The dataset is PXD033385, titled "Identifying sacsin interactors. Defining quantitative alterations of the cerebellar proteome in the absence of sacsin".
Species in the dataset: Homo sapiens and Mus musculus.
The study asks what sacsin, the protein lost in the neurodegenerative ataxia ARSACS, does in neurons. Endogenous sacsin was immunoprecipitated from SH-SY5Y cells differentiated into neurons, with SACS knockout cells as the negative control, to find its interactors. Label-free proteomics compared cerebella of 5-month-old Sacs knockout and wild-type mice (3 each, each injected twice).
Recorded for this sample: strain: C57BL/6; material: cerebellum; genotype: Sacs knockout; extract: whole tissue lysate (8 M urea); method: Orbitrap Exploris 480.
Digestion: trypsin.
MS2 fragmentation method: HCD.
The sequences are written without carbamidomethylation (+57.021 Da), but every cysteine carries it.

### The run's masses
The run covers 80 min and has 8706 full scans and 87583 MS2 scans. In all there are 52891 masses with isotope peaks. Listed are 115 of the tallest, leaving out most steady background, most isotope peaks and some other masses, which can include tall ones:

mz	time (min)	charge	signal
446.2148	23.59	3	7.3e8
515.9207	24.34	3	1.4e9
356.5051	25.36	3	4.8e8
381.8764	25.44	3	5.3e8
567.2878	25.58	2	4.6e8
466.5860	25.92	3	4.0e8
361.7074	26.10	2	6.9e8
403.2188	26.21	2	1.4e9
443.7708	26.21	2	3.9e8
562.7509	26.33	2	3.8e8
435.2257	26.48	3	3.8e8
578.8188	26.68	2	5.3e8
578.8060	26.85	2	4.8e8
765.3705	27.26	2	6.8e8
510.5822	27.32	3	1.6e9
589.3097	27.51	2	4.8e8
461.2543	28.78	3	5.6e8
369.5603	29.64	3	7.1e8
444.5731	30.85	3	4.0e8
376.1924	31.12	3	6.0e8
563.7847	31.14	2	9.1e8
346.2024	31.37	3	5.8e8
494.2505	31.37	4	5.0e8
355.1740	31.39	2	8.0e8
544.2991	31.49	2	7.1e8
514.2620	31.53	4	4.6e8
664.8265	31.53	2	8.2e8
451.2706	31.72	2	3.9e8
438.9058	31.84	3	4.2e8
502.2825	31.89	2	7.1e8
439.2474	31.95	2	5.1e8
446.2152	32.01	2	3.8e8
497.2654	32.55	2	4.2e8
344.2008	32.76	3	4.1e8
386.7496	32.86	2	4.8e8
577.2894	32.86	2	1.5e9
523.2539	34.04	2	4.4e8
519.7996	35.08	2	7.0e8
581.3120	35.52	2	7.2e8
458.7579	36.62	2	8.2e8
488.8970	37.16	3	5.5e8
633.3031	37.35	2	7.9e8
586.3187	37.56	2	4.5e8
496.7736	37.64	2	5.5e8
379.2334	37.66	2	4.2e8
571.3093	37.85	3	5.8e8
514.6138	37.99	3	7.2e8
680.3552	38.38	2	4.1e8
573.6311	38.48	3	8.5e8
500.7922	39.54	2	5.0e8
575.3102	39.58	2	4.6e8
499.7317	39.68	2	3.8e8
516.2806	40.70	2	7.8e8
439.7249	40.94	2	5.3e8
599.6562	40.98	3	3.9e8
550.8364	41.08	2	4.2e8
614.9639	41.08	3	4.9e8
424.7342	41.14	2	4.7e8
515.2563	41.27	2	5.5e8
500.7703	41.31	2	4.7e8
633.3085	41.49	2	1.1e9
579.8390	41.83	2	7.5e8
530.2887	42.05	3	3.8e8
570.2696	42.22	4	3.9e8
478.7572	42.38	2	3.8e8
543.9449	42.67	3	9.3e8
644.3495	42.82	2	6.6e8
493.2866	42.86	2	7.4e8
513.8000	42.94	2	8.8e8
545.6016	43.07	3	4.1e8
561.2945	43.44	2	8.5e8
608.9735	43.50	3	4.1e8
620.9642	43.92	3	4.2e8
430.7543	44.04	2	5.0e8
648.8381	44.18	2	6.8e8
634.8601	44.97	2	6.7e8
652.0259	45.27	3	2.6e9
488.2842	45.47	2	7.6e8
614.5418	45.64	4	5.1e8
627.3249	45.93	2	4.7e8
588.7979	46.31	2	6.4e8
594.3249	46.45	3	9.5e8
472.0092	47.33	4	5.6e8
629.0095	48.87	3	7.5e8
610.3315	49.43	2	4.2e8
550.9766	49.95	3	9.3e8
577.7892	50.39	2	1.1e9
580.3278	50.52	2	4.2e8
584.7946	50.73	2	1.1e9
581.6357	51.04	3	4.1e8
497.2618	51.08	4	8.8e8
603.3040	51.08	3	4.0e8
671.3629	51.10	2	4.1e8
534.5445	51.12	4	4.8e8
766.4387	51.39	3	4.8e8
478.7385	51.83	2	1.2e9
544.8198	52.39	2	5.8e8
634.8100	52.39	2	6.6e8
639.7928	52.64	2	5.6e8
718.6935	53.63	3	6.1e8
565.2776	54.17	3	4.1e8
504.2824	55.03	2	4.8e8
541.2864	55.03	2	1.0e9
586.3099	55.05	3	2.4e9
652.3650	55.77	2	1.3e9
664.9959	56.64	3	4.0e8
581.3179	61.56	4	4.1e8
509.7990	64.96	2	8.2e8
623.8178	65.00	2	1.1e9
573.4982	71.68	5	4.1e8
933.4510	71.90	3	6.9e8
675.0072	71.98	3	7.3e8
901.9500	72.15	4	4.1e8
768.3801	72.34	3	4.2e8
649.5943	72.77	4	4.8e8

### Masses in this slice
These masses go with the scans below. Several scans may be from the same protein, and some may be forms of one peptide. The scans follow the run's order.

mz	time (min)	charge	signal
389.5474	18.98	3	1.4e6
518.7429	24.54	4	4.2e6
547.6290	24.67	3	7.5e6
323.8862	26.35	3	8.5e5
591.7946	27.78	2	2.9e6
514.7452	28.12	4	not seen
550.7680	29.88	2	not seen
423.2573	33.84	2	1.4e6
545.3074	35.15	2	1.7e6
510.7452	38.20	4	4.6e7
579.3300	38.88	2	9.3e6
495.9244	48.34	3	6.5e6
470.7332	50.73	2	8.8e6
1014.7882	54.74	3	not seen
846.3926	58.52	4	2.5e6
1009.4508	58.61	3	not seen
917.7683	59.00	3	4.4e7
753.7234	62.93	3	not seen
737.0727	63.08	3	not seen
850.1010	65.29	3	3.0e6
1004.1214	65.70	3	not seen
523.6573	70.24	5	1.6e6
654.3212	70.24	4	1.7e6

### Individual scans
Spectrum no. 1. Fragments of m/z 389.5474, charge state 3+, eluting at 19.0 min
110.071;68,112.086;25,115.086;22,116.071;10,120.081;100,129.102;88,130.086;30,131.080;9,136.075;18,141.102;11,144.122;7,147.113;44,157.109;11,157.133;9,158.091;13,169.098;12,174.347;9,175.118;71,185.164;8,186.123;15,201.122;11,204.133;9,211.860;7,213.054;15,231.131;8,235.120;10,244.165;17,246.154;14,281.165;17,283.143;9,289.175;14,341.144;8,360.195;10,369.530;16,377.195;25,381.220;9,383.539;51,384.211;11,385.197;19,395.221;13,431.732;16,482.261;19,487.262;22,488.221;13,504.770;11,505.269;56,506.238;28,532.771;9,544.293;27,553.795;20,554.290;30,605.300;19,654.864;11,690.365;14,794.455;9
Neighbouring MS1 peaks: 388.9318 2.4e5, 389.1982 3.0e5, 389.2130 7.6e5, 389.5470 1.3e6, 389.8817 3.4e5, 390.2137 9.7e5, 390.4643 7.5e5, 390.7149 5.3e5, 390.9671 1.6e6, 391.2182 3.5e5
Possible identities:
1) RFTRVEMAR at M+1: firm, 99%
From: C-Jun-amino-terminal kinase-interacting protein 3 (Mapk8ip3, Q9ESN9) (or a close relative)
Assigned peaks:
mz,ion
120.081,imm. F
175.118,y1+
505.269,y8++
383.539,prec-NH3+++
506.238,y4+
544.293,b4-NH3+
377.195,y3+
112.086,imm. R-NH3
605.300,y5+
281.165,b4++
431.732,y7++
246.154,y2+
158.091,y1-NH3+
395.221,b6++
157.109,y1-H2O+

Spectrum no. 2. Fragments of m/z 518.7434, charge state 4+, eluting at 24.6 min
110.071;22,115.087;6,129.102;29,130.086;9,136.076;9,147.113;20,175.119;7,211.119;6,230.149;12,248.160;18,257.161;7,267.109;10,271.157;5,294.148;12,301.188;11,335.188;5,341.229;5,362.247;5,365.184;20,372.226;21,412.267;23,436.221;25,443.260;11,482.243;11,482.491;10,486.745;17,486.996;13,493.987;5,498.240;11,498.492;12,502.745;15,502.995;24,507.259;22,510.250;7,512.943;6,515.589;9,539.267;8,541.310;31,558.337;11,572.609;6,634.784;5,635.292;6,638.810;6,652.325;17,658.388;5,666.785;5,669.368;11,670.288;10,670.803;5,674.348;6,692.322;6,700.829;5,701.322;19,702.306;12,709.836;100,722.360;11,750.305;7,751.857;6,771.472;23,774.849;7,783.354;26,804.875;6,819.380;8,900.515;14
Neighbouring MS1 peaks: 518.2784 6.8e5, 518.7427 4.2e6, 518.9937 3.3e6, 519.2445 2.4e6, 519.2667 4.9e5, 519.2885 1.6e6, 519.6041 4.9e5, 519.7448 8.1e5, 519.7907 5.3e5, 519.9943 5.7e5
Possible identities:
1) ARLAEQAERYDDM[+15.9949]AAAM[+15.9949]K: good, 90%
2) ARLAEQAERYDDM[+15.9949]ASAMK: speculative, 10%
The evidence is split between these peptides.
From: 14-3-3 protein gamma (Ywhag, P61982)
Assigned peaks under the best match:
mz,ion
709.836,b12++
541.310,b5+
129.102,y1-H2O+
783.354,b13++
436.221,y4+
502.995,prec-CH4SO++++ isotope
412.267,b4+
507.259,y5+
372.226,y4-CH4SO+
365.184,y3+
147.113,y1+
701.322,b12-NH3++
652.325,b11++
502.745,prec-CH4SO++++
230.149,y2-CH4SO+
294.148,y2+
702.306,y12++
669.368,b6+
443.260,y5-CH4SO+
301.188,y3-CH4SO+
130.086,y1-NH3+
136.076,imm. Y
774.849,b13-NH3++
211.119,b2-NH3+
634.784,y11-CH4SO++
666.785,y11++
335.188,b6++
341.229,b3+
271.157,b5++
700.829,b12-H2O++

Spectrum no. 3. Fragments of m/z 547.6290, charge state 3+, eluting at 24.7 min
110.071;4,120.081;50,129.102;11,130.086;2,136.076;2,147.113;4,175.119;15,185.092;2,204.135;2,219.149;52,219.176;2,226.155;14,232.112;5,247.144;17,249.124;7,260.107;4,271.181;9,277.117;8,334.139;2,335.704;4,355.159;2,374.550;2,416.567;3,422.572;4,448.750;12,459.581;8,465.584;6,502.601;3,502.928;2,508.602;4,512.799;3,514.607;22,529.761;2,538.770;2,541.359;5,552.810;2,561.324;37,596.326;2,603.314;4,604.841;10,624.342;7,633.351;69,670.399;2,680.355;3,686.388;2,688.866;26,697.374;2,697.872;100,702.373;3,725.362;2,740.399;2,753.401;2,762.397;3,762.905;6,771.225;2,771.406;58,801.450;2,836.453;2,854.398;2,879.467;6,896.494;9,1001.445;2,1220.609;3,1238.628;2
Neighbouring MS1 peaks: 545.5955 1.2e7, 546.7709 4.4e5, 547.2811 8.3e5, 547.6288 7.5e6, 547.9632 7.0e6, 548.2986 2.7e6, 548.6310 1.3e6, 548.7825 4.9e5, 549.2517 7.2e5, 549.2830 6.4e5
Possible identities:
1) VFEGSPKPEEPLRR: firm, 99%
From: Neutral cholesterol ester hydrolase 1 (Nceh1, Q8BLF1)
Assigned peaks:
mz,ion
697.872,y12++
633.351,y11++
771.406,y13++
219.149,a2+
120.081,imm. F
561.324,y9++
688.866,y12-H2O++
514.607,y13+++
247.144,b2+
175.119,y1+
226.155,int PK
448.750,y7++
604.841,y10++
896.494,y7+
271.181,y4++
277.117,int FE
249.124,int FE-CO
624.342,y11-H2O++
879.467,y7-NH3+
762.905,y13-H2O++ isotope
465.584,y12+++
541.359,y4+
335.704,y5++
422.572,y11+++
762.397,y13-H2O++
512.799,y8++
552.810,y9-NH3++
670.399,y5+
596.326,y10-NH3++
185.092,int SP
334.139,int FEG

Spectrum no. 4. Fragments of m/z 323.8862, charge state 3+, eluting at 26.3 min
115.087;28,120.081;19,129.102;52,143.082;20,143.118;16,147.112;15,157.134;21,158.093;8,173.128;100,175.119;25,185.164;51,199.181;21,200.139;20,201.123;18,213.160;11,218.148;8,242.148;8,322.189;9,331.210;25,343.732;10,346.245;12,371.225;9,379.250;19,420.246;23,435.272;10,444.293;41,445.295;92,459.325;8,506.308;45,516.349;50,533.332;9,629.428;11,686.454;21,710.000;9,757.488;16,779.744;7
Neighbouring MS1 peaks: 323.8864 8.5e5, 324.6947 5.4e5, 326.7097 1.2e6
Possible identities:
1) VIAGIGLAKK: firm, 98%
From: E3 ubiquitin-protein ligase NEDD4 (Nedd4, P46935)
Assigned peaks:
mz,ion
129.102,y1-H2O+
185.164,a2+
516.349,y5+
686.454,y7+
379.250,y8++
757.488,y8+
147.112,y1+
346.245,y3+
629.428,y6+
213.160,b2+
343.732,y7++
242.148,int IAG
459.325,y4+

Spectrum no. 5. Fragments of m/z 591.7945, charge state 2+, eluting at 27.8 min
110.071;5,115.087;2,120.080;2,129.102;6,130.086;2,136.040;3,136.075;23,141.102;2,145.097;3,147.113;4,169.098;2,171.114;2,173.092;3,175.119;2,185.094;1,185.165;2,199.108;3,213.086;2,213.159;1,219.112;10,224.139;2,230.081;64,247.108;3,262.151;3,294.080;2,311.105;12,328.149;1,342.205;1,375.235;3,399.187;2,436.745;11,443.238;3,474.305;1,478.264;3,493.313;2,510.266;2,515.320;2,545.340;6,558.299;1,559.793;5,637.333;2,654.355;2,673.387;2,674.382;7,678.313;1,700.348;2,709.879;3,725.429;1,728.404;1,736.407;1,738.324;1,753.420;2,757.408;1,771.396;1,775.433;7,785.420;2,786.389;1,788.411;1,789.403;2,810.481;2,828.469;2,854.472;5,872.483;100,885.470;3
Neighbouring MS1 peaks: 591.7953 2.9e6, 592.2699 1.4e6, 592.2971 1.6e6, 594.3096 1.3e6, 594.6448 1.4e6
Possible identities:
1) YM[+15.9949]PTEAVRVT: firm, 99%
From: Isoform 2 of Voltage-gated potassium channel KCNC1 (Kcnc1, P15388-3) (or a close relative)
Assigned peaks:
mz,ion
872.483,y8+
136.075,imm. Y
311.105,b2+
436.745,y8++
775.433,y7+
674.382,y6+
545.340,y5+
854.472,y8-H2O+
559.793,prec-CH4SO++
247.108,b2-CH4SO+
199.108,int PT
375.235,y3+
478.264,y9-CH4SO++
654.355,int PTEAVR
171.114,int AV
510.266,y9++
399.187,int PTEA
328.149,int PTE
474.305,y4+

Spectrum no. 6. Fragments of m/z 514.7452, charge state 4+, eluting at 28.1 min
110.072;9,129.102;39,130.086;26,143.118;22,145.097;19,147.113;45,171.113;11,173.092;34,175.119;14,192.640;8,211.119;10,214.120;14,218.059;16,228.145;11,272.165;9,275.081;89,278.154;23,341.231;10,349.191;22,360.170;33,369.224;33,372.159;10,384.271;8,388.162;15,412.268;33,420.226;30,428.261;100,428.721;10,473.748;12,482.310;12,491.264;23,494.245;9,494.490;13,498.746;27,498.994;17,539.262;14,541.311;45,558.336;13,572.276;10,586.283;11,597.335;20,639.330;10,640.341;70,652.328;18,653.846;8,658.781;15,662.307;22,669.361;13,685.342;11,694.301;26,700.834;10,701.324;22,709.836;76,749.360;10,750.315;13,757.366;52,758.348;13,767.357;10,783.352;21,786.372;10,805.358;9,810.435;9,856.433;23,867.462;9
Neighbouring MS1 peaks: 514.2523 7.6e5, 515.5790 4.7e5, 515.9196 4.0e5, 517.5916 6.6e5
Against scan 2, this peptide measures about 15.99 Da lighter. Recurring here: scan 2's b3+, b4+, b5+, b6+, b11++, b12++, b13++ and y1+. Moved by the same mass, divided by the ion's charge: that scan's y2+ to 278.154, y3+ to 349.191, y4+ to 420.226, y5+ to 491.264, y11++ to 658.781.
Possible identities:
1) ARLAEQAERYDDM[+15.9949]AAAMK: firm, 99%
From: 14-3-3 protein gamma (Ywhag, P61982)
Assigned peaks:
mz,ion
709.836,b12++
147.113,y1+
541.311,b5+
129.102,y1-H2O+
412.268,b4+
420.226,y4+
498.746,prec-CH4SO++++
130.086,y1-NH3+
694.301,y12++
491.264,y5+
278.154,y2+
349.191,y3+
662.307,y17+++
701.324,b12-NH3++
783.352,b13++
652.328,b11++
498.994,prec-CH4SO++++ isotope
658.781,y11++
214.120,int AAA
669.361,b6+
228.145,b2+
341.231,b3+
211.119,b2-NH3+
700.834,b12-H2O++
384.271,a4+
Probable co-eluting peptide: TAVCDIPPR (2+), giving b2+ 173.092, y1+ 175.119, y3+ 369.224, y4+ 482.310, y5+ 597.335, y6+ 757.366, y7+ 856.433

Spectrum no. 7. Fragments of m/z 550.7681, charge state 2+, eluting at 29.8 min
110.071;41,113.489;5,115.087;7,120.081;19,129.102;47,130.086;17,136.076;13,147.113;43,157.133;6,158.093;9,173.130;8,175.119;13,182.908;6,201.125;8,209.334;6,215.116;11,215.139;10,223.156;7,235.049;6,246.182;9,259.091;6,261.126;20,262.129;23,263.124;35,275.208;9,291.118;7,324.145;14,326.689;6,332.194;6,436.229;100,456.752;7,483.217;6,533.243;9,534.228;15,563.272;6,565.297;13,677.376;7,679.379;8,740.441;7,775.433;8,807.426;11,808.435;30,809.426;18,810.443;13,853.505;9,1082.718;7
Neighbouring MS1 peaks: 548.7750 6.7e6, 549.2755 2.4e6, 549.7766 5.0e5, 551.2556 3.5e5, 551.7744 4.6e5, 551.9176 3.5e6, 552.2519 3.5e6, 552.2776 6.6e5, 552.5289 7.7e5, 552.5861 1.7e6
Possible identities: unknown

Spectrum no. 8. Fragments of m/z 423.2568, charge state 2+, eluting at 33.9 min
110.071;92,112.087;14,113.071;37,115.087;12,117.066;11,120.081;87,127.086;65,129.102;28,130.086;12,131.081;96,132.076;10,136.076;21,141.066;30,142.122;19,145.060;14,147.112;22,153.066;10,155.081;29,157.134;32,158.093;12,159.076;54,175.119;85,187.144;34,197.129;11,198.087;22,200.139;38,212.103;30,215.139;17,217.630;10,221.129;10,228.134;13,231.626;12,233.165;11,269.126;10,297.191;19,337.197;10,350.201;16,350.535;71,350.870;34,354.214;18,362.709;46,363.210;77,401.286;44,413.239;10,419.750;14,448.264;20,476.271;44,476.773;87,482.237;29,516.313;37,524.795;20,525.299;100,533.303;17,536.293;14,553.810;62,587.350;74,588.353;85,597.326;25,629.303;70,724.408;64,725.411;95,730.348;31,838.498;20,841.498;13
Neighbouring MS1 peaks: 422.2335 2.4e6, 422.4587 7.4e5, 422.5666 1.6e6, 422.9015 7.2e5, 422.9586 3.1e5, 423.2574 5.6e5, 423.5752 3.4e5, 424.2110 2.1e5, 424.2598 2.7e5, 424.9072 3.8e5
Possible identities: unassigned

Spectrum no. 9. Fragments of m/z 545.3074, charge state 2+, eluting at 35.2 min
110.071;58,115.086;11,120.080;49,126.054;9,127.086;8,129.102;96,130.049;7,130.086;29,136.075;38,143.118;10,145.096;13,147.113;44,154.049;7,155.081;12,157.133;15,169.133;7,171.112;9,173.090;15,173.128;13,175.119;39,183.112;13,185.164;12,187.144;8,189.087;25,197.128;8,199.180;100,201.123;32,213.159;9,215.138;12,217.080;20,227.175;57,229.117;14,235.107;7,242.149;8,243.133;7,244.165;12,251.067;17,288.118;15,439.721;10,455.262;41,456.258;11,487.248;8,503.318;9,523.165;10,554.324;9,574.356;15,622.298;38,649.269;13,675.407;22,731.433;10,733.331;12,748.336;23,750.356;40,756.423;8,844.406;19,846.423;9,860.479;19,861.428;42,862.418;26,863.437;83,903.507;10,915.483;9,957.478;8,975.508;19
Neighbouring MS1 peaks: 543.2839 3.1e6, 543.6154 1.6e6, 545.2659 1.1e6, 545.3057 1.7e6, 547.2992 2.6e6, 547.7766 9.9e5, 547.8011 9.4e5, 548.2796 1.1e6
Possible identities:
1) LILQSVCTR: firm, 98%
From: Integrin beta-8 (Itgb8, Q0VBD0)
Assigned peaks:
mz,ion
199.180,a2+
863.437,y7+
227.175,b2+
750.356,y6+
175.119,y1+
622.298,y5+
733.331,y6-NH3+

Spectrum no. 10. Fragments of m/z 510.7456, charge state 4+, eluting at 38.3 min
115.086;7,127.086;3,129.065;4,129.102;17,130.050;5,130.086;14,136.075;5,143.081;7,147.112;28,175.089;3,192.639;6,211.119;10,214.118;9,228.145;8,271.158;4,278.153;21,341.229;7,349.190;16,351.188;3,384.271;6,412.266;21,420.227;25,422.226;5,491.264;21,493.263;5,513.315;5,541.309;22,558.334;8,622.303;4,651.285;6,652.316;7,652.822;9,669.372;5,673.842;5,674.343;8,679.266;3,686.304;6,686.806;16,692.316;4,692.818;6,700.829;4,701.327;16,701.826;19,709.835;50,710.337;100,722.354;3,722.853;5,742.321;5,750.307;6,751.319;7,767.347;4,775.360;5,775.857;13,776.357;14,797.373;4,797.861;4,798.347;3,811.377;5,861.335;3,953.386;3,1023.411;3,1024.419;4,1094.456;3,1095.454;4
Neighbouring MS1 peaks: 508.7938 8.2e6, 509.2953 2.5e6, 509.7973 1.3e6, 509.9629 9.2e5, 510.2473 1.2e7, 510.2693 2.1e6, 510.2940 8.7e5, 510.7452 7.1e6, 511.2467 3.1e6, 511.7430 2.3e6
Relative to scan 6, this peptide measures about 16.00 Da lighter. Recurring here: scan 6's b6+, b11++, b12++, y1+, y2+, y3+, y4+ and y5+. Shifted by that mass, divided by the ion's charge: that scan's b13++ to 775.360, y12++ to 686.304.
Possible identities:
1) ARLAEQAERYDDMAAAMK: firm, 99%
From: 14-3-3 protein gamma (Ywhag, P61982)
Assigned peaks:
mz,ion
709.835,b12++
147.112,y1+
420.227,y4+
541.309,b5+
278.153,y2+
491.264,y5+
412.266,b4+
701.826,b12-NH3++ isotope
129.102,y1-H2O+
349.190,y3+
701.327,b12-NH3++
130.086,y1-NH3+
211.119,b2-NH3+
652.822,b11++ isotope
214.118,int AAA
228.145,b2+
341.229,b3+
652.316,b11++
115.086,int AA-CO
143.081,int AA
384.271,a4+
686.304,y12++
775.360,b13++
136.075,imm. Y
669.372,b6+
513.315,a5+
271.158,b5++
700.829,b12-H2O++
622.303,y6+

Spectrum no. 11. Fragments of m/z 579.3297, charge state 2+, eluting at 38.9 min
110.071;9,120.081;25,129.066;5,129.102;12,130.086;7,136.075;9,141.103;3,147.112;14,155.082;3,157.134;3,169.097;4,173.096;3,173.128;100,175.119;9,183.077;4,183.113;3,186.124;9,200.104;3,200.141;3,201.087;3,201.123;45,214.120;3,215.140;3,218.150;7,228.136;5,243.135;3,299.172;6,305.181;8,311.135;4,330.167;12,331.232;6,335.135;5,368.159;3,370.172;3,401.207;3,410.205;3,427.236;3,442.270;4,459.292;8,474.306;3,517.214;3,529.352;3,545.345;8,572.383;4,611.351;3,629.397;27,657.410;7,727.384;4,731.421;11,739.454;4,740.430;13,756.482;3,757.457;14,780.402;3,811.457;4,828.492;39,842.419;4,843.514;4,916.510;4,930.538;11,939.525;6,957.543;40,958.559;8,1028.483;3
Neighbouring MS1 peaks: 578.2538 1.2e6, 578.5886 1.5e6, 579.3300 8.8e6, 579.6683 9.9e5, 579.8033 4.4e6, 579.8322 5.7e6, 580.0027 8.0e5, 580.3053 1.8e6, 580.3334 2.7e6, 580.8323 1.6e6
Possible identities:
1) SLEAQGLQLAK: firm, 99%
From: Pleckstrin homology domain-containing family D member 1 (Plekhd1, B2RPU2)
Assigned peaks:
mz,ion
173.128,a2+
201.123,b2+
957.543,y9+
828.492,y8+
629.397,y6+
757.457,y7+
147.112,y1+
740.430,y7-NH3+
129.102,y1-H2O+
330.167,b3+
459.292,y4+
218.150,y2+
130.086,y1-NH3+
939.525,y9-H2O+
331.232,y3+
299.172,int QGL
183.077,int EA-H2O
442.270,y4-NH3+
811.457,y8-NH3+
572.383,y5+
201.087,int EA
401.207,b4+
243.135,int LE
200.104,int AQ
200.141,y2-H2O+
215.140,int LE-CO
183.113,b2-H2O+

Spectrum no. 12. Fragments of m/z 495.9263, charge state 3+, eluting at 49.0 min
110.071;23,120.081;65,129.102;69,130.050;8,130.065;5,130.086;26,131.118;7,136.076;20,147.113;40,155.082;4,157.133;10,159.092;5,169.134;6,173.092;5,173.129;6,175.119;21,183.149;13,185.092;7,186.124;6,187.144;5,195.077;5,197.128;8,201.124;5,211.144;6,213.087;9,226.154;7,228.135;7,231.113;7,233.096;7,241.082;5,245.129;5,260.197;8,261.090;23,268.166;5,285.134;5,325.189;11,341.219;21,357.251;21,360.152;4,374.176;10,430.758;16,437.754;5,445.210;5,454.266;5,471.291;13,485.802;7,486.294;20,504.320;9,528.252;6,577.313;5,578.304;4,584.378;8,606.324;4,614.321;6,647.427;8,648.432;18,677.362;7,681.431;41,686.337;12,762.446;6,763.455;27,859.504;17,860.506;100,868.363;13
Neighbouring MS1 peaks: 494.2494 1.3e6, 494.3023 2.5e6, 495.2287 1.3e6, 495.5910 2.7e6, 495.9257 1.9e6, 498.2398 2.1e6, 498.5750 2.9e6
Possible identities:
1) MEIATEEPLNPIK at M+1: firm, 99%
From: Inorganic pyrophosphatase 2, mitochondrial (Ppa2, Q91VM9)
Assigned peaks:
mz,ion
129.102,y1-H2O+
681.431,y6+
147.113,y1+
130.086,y1-NH3+
261.090,b2+
357.251,y3+
341.219,y6++
471.291,y4+
325.189,int PLN
374.176,b3+
584.378,y5+
260.197,y2+
233.096,a2+
677.362,y12++
528.252,b5-H2O+
454.266,y4-NH3+
445.210,b4+

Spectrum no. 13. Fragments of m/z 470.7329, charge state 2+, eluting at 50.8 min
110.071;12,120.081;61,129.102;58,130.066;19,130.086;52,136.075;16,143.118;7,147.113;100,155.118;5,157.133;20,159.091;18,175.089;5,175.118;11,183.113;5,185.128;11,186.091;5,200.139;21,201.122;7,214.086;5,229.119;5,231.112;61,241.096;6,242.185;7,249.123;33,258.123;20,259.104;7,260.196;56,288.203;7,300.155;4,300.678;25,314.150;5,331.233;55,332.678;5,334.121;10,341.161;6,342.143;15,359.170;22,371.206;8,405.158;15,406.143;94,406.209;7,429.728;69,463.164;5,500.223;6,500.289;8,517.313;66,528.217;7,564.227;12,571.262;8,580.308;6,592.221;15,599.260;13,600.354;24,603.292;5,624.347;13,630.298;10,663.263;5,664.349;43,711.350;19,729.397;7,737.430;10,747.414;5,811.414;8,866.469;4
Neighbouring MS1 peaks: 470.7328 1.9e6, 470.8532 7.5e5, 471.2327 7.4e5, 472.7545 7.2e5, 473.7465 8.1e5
Possible identities:
1) EFM[+15.9949]WALK: firm, 99%
From: Myotrophin (Mtpn, P62774)
Assigned peaks:
mz,ion
147.113,y1+
406.143,b3-H2O+
517.313,y4+
120.081,imm. F
129.102,y1-H2O+
260.196,y2+
331.233,y3+
130.086,y1-NH3+
664.349,y5+
249.123,a2+
300.678,y5-CH4SO++
258.123,int WA
157.133,int AL-CO
159.091,imm. W
405.158,int M[+15.9949]WA
592.221,b4-H2O+
185.128,int AL
334.121,int M[+15.9949]W
371.206,int WAL
811.414,y6+
500.289,y4-NH3+
259.104,b2-H2O+
406.209,y6++
242.185,y2-H2O+
663.263,b5-H2O+
332.678,y5++
747.414,y6-CH4SO+

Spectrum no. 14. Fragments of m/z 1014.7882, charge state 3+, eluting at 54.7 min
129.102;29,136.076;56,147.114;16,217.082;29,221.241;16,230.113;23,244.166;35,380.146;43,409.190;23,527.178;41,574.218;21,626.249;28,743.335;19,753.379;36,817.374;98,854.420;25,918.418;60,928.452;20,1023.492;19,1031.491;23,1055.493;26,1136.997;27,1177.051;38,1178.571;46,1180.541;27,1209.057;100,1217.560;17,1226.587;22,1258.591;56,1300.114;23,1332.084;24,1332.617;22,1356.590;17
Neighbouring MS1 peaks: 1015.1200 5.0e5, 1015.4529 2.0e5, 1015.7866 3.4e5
Possible identities:
1) TDYM[+15.9949]VGSYGPRAEEYEFLTPM[+15.9949]EEAPK: good, 90%
From: Rho GDP-dissociation inhibitor 1 (Arhgdia, Q99PT1)
Assigned peaks:
mz,ion
1209.057,y21++
817.374,y7+
918.418,y8+
136.076,imm. Y
1258.591,y22++
1178.571,y10+
380.146,b3+
527.178,b4+
1177.051,y21-CH4SO++
753.379,y7-CH4SO+
244.166,y2+
217.082,b2+
129.102,y1-H2O+
626.249,b5+
1180.541,y20++
1055.493,y18++
854.420,y8-CH4SO+
1332.084,y23++
409.190,y7++
1031.491,y9+
1226.587,y22-CH4SO++
574.218,int PM[+15.9949]EEA
1023.492,y18-CH4SO++
147.114,y1+

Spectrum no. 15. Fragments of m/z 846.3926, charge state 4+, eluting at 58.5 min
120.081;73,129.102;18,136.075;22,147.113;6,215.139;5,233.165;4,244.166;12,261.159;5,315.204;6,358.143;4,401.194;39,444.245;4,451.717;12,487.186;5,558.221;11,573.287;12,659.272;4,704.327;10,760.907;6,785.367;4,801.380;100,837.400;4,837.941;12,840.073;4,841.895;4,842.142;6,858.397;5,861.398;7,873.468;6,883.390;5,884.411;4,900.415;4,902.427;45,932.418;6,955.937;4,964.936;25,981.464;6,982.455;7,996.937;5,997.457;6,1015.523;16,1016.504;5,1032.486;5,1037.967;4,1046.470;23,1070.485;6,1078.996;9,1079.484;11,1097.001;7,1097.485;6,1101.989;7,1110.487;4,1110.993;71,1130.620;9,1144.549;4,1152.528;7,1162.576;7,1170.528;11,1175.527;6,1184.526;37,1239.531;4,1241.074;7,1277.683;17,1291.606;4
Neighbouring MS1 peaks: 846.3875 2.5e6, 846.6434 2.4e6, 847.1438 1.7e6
Possible identities:
1) IDKTDYM[+15.9949]VGSYGPRAEEYEFLTPMEEAPK: firm, 99%
From: Rho GDP-dissociation inhibitor 1 (Arhgdia, Q99PT1)
Assigned peaks:
mz,ion
801.380,y7+
120.081,imm. F
1110.993,b19++
902.427,y8+
401.194,y7++
1184.526,b20++
964.936,b17++
1046.470,b18++
136.075,imm. Y
129.102,y1-H2O+
244.166,y2+
573.287,b5+
451.717,y8++
558.221,int PMEEA
1079.484,b28+++
704.327,y6+
861.398,b22+++
1101.989,b19-H2O++
1162.576,y10+
1241.074,b21++
982.455,b8+
1175.527,b20-H2O++
842.142,prec-NH3++++
147.113,y1+
315.204,y3+
261.159,int FL
215.139,int LT
487.186,int PMEE
883.390,b7+
884.411,y8-H2O+
233.165,int FL-CO
900.415,b16++
444.245,y4+
841.895,prec-H2O++++
358.143,int PME
955.937,b17-H2O++

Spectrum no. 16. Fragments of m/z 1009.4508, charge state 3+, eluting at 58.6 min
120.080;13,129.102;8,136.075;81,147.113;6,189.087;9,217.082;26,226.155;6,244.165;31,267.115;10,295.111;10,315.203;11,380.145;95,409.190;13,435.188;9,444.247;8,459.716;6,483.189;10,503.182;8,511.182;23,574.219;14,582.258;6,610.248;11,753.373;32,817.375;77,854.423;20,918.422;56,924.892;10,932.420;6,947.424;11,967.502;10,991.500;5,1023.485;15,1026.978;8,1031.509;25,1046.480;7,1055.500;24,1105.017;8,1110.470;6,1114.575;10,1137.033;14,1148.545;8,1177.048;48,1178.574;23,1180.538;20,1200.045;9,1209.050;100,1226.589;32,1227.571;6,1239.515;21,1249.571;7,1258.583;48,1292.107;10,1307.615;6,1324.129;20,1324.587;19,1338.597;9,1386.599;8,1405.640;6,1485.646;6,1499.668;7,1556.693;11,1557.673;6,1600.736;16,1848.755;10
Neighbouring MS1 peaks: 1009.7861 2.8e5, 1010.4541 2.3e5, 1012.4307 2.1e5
Compared with scan 14, the neutral mass is about 16.01 Da lighter. Shared peaks include scan 14's y7++, y8+, y9+, y10+, y18++, y20++, y21++ and y22++. Shifted by that mass: that scan's b5+ to 610.248.
Possible identities:
1) TDYMVGSYGPRAEEYEFLTPM[+15.9949]EEAPK: firm, 99%
From: Rho GDP-dissociation inhibitor 1 (Arhgdia, Q99PT1)
Assigned peaks:
mz,ion
1209.050,y21++
380.145,b3+
136.075,imm. Y
817.375,y7+
918.422,y8+
1177.048,y21-CH4SO++
1258.583,y22++
753.373,y7-CH4SO+
1226.589,y22-CH4SO++
244.165,y2+
217.082,b2+
1031.509,y9+
1055.500,y18++
511.182,b4+
1178.574,y10+
854.423,y8-CH4SO+
1180.538,y20++
574.219,int PM[+15.9949]EEA
1137.033,y19++
409.190,y7++
120.080,imm. F
610.248,b5+
1556.693,b14+
315.203,y3+
295.111,int YM
1848.755,b16+
967.502,y9-CH4SO+
267.115,int YM-CO
483.189,a4+
1114.575,y10-CH4SO+
924.892,b16++
1200.045,y21-H2O++
189.087,a2+
444.247,y4+
1105.017,y19-CH4SO++
1148.545,y20-CH4SO++
129.102,y1-H2O+
1026.978,y17++
503.182,int PM[+15.9949]EE
1046.480,y18-H2O++
1249.571,y22-H2O++
226.155,y2-H2O+
1405.640,y24++
147.113,y1+
582.258,a5+
1307.615,y11+
459.716,y8++

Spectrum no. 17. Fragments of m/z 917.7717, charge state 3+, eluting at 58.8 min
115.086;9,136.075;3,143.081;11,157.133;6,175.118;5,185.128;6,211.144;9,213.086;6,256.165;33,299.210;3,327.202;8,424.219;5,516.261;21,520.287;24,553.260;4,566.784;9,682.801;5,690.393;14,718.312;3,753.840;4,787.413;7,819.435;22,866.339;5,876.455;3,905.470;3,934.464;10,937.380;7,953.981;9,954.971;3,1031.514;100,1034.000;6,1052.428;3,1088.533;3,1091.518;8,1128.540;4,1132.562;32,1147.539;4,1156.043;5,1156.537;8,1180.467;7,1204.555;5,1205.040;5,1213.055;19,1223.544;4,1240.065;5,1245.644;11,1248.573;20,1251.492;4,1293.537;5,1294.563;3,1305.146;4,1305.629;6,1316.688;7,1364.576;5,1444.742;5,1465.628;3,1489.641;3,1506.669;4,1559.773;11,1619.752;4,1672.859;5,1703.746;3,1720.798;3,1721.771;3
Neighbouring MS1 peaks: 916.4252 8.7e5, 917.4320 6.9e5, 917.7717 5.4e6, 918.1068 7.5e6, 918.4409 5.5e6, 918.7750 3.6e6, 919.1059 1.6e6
Possible identities:
1) AALANEDCPHIDQALTPDEGLPFTR: firm, 99%
From: Isoform 2 of Voltage-gated potassium channel KCNC1 (Kcnc1, P15388-3) (or a close relative)
Assigned peaks:
mz,ion
1031.514,y9+
256.165,b3+
1132.562,y10+
520.287,y4+
819.435,y7+
516.261,y9++
1248.573,y22++
1213.055,y21++
690.393,y6+
1245.644,y11+
1559.773,y14+
143.081,b2+
934.464,y8+
953.981,y17++
211.144,int LP
115.086,a2+
566.784,y10++
327.202,b4+
1156.537,b22-NH3++
1091.518,y19++
1316.688,y12+
157.133,int AL-CO
1034.000,y18++
213.086,int PD
185.128,int AL
1204.555,y21-NH3++
175.118,y1+
1444.742,y13+
1240.065,y22-NH3++
1156.043,y20++
424.219,b5-NH3+
1672.859,y15+
753.840,b14++
1619.752,b15+
1506.669,b14+
553.260,b6-NH3+
299.210,a4+
718.312,b13++
1720.798,b16+
1489.641,b14-NH3+

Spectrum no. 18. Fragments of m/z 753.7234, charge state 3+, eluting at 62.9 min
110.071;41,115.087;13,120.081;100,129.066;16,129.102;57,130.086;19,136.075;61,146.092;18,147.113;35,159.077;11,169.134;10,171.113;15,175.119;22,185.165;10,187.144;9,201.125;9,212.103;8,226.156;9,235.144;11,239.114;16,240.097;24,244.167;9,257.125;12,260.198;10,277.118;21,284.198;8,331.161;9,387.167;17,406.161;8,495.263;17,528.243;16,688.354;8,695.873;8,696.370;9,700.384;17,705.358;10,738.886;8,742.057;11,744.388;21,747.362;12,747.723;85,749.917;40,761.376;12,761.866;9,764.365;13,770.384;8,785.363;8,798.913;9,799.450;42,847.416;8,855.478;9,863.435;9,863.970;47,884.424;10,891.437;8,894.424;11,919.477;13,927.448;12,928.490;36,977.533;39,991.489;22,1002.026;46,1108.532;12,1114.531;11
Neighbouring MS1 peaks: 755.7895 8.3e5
Possible identities:
1) QQFEEVVQELRVEQEQIK: good, 90%
From: Pleckstrin homology domain-containing family D member 1 (Plekhd1, B2RPU2)
Assigned peaks:
mz,ion
120.081,imm. F
747.723,prec-H2O+++
129.102,y1-H2O+
863.970,y14++
1002.026,y16++
799.450,y13++
749.917,y12++
928.490,y15++
147.113,y1+
240.097,b2-NH3+
991.489,b16-H2O++
277.118,int FE
130.086,y1-NH3+
700.384,y11++
387.167,b3-NH3+
239.114,b2-H2O+
927.448,b15-H2O++
257.125,b2+
260.198,y2+
863.435,b14-NH3++
798.913,b13-H2O++
406.161,int FEE

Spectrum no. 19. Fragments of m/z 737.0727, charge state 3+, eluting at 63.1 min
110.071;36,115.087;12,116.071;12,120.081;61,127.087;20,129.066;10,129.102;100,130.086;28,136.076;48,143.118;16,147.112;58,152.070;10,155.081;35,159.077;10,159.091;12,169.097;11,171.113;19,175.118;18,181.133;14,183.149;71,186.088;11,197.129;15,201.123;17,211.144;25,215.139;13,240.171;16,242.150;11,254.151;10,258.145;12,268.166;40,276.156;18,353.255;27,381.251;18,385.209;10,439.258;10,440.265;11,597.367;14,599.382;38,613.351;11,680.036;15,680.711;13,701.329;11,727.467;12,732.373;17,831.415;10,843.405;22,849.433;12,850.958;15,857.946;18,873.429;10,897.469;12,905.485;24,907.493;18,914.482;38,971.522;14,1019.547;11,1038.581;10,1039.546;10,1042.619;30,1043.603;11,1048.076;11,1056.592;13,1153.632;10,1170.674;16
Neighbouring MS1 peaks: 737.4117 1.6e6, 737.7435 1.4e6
Possible identities: no peptide assigned

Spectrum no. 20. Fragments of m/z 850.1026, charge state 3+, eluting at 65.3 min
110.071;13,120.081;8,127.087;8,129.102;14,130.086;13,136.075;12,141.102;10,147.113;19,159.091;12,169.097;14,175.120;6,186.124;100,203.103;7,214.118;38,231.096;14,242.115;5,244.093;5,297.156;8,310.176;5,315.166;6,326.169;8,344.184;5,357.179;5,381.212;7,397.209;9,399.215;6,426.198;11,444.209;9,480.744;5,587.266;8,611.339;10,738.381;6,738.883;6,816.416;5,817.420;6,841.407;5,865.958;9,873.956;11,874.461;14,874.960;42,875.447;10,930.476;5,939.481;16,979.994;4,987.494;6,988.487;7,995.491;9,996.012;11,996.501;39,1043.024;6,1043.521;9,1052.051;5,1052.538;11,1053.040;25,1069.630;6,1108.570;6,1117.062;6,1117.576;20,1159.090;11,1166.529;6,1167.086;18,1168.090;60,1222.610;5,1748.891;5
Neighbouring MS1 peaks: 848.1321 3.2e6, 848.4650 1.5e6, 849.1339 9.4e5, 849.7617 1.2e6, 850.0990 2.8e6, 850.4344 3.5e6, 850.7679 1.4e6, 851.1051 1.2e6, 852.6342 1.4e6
Possible identities:
1) NVTELNEP[+15.9949]LSNEERNLLSVAYK: speculative, 30%
From: 14-3-3 protein gamma (Ywhag, P61982), if the peptide is right
Assigned peaks:
mz,ion
186.124,a2+
1168.090,y20++
874.960,y15++
996.501,y17++
214.118,b2+
1053.040,y18++
1117.576,y19++
147.113,y1+
939.481,y16++
129.102,y1-H2O+
231.096,int TE
130.086,y1-NH3+
136.075,imm. Y
426.198,b4-H2O+
1159.090,y20-H2O++
444.209,b4+
865.958,y15-H2O++
297.156,b3-H2O+
326.169,int TEL-H2O
203.103,int TE-CO
381.212,y3+
987.494,y17-H2O++
1108.570,y19-H2O++
315.166,b3+
930.476,y16-H2O++
344.184,int TEL
244.093,int NE
357.179,int ELN
310.176,y2+

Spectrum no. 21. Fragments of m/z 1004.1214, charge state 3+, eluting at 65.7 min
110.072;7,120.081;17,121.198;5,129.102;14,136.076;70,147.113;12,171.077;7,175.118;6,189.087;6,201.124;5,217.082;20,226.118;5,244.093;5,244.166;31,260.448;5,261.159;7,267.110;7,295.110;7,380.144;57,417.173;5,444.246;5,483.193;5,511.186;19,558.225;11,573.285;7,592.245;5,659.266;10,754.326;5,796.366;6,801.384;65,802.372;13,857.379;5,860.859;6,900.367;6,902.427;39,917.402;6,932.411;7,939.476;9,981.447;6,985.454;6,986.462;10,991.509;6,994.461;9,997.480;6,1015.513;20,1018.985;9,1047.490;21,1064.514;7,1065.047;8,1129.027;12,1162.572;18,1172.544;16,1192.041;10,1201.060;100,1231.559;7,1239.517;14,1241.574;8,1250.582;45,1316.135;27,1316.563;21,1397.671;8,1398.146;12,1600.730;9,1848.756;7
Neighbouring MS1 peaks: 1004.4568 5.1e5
Compared with scan 16, the neutral mass is about 15.99 Da lighter. Shared peaks include scan 16's b2+, b3+, b4+, b16+, y1+, y2+ and y4+. Shifted by that mass, divided by the ion's charge: scan 16's y7+ to 801.384, y8+ to 902.427, y9+ to 1015.513, y10+ to 1162.572, y17++ to 1018.985.
Possible identities:
1) TDYMVGSYGPRAEEYEFLTPMEEAPK: firm, 99%
From: Rho GDP-dissociation inhibitor 1 (Arhgdia, Q99PT1)
Assigned peaks:
mz,ion
1201.060,y21++
136.076,imm. Y
801.384,y7+
380.144,b3+
1250.582,y22++
902.427,y8+
244.166,y2+
1047.490,y18++
217.082,b2+
1015.513,y9+
511.186,b4+
1162.572,y10+
120.081,imm. F
1172.544,y20++
129.102,y1-H2O+
147.113,y1+
1129.027,y19++
558.225,int PMEEA
1192.041,y21-H2O++
1018.985,y17++
1241.574,y22-H2O++
295.110,int YM
573.285,y5+
1848.756,b16+
261.159,int FL
189.087,a2+
483.193,a4+
444.246,y4+
592.245,b5-H2O+

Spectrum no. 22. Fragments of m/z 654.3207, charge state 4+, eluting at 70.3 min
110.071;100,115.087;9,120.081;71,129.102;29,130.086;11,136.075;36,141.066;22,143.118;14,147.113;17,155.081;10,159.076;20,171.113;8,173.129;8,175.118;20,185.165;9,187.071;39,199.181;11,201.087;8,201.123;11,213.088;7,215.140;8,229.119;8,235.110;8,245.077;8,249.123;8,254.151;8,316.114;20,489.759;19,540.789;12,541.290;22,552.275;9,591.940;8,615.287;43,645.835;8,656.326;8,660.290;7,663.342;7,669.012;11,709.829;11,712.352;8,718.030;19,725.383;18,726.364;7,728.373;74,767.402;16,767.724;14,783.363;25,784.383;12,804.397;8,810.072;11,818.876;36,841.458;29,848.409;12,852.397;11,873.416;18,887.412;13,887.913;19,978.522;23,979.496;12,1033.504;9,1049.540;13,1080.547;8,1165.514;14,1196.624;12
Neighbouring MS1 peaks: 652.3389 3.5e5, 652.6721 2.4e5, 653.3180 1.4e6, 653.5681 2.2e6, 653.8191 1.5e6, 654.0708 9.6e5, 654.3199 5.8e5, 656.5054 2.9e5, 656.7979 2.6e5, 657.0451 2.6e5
Possible identities:
1) ADEFFFDRHPGVFAHILNYYR: firm, 99%
From: Isoform 2 of Voltage-gated potassium channel KCNC1 (Kcnc1, P15388-3) (or a close relative)
Assigned peaks:
mz,ion
110.071,imm. H
728.373,y5+
120.081,imm. F
615.287,y4+
187.071,b2+
818.876,b14++
136.075,imm. Y
841.458,y6+
783.363,b13++
978.522,y7+
159.076,a2+
175.118,y1+
316.114,b3+
489.759,y7++
718.030,y17+++
887.913,b15++ isotope
725.383,y12++
1165.514,b9+
1049.540,y8+
887.412,b15++
1196.624,y9+
848.409,y20+++
669.012,y16+++
810.072,y19+++
709.829,b12++
155.081,int PG
591.940,b15+++
254.151,int PGV
245.077,int DE
660.290,b11++

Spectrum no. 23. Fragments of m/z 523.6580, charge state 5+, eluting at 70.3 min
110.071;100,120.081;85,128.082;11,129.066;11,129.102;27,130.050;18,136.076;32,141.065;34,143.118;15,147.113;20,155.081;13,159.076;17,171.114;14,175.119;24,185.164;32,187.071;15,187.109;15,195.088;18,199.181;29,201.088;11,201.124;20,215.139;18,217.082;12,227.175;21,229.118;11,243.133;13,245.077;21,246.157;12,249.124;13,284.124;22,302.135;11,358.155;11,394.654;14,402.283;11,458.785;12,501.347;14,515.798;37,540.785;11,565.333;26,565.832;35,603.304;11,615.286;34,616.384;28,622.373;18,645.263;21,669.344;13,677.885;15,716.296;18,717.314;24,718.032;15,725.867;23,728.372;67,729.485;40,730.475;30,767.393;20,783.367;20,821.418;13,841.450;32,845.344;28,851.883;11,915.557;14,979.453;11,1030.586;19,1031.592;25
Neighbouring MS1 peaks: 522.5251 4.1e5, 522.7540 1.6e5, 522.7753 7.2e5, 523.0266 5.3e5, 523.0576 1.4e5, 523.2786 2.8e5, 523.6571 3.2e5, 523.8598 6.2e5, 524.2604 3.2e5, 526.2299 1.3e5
Same neutral mass as scan 22, in a different charge state and at about the same time. Shared peaks include that scan's b2+, b13++, y1+, y4+, y5+, y6+ and y17+++.
Possible identities:
1) ADEFFFDRHPGVFAHILNYYR: good, 90%
From: Isoform 2 of Voltage-gated potassium channel KCNC1 (Kcnc1, P15388-3) (or a close relative)
Assigned peaks:
mz,ion
110.071,imm. H
120.081,imm. F
728.372,y5+
615.286,y4+
136.076,imm. Y
841.450,y6+
175.119,y1+
783.367,b13++
159.076,a2+
187.071,b2+
718.032,y17+++
Probable co-eluting peptide: GHYTEGAELVDSVLDVVRK (4+), giving y1+ 147.113, b2+ 195.088, y3+ 402.283, y4+ 501.347, b6+ 645.263, b7+ 716.296, b8+ 845.344, y8+ 915.557, y9+ 1030.586

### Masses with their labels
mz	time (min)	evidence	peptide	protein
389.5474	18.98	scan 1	RFTRVEMAR at M+1	Mapk8ip3 (or a close relative)
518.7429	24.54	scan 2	ARLAEQAERYDDM[+15.9949]AAAM[+15.9949]K	Ywhag
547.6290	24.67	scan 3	VFEGSPKPEEPLRR	Nceh1
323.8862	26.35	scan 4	VIAGIGLAKK	Nedd4
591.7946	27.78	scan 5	YM[+15.9949]PTEAVRVT	Kcnc1 (or a close relative)
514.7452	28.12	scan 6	ARLAEQAERYDDM[+15.9949]AAAMK	Ywhag
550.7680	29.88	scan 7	no label	-
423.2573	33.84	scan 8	no label	-
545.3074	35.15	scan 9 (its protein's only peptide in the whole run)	LILQSVCTR	Itgb8 (rests on one peptide)
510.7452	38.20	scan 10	ARLAEQAERYDDMAAAMK	Ywhag
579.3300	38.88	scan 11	SLEAQGLQLAK	Plekhd1
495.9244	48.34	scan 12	MEIATEEPLNPIK at M+1	Ppa2
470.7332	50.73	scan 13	EFM[+15.9949]WALK	Mtpn
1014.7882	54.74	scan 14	TDYM[+15.9949]VGSYGPRAEEYEFLTPM[+15.9949]EEAPK	Arhgdia
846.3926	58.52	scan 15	IDKTDYM[+15.9949]VGSYGPRAEEYEFLTPMEEAPK	Arhgdia
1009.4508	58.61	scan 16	TDYMVGSYGPRAEEYEFLTPM[+15.9949]EEAPK	Arhgdia
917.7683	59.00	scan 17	AALANEDCPHIDQALTPDEGLPFTR	Kcnc1 (or a close relative)
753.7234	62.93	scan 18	QQFEEVVQELRVEQEQIK	Plekhd1
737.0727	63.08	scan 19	no label	-
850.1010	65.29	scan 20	NVTELNEP[+15.9949]LSNEERNLLSVAYK (only a guess)	Ywhag, if the peptide is right
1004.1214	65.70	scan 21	TDYMVGSYGPRAEEYEFLTPMEEAPK	Arhgdia
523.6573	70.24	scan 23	ADEFFFDRHPGVFAHILNYYR	Kcnc1 (or a close relative)
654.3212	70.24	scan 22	ADEFFFDRHPGVFAHILNYYR	Kcnc1 (or a close relative)

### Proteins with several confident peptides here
- Scans 5, 17, 22 and 23: 3 peptides of Isoform 2 of Voltage-gated potassium channel KCNC1 (Kcnc1, P15388-3). These scans cover residues 52-72, 512-536 and 576-585 of its 585 residues. Each could also come from a close relative.
- Scans 11 and 18: 2 peptides of Pleckstrin homology domain-containing family D member 1 (Plekhd1, B2RPU2). These scans cover residues 151-161 and 199-216 of its 505 residues.
- Scans 14, 15, 16 and 21: 2 peptides of Rho GDP-dissociation inhibitor 1 (Arhgdia, Q99PT1). These scans cover residues 139-167 of its 204 residues.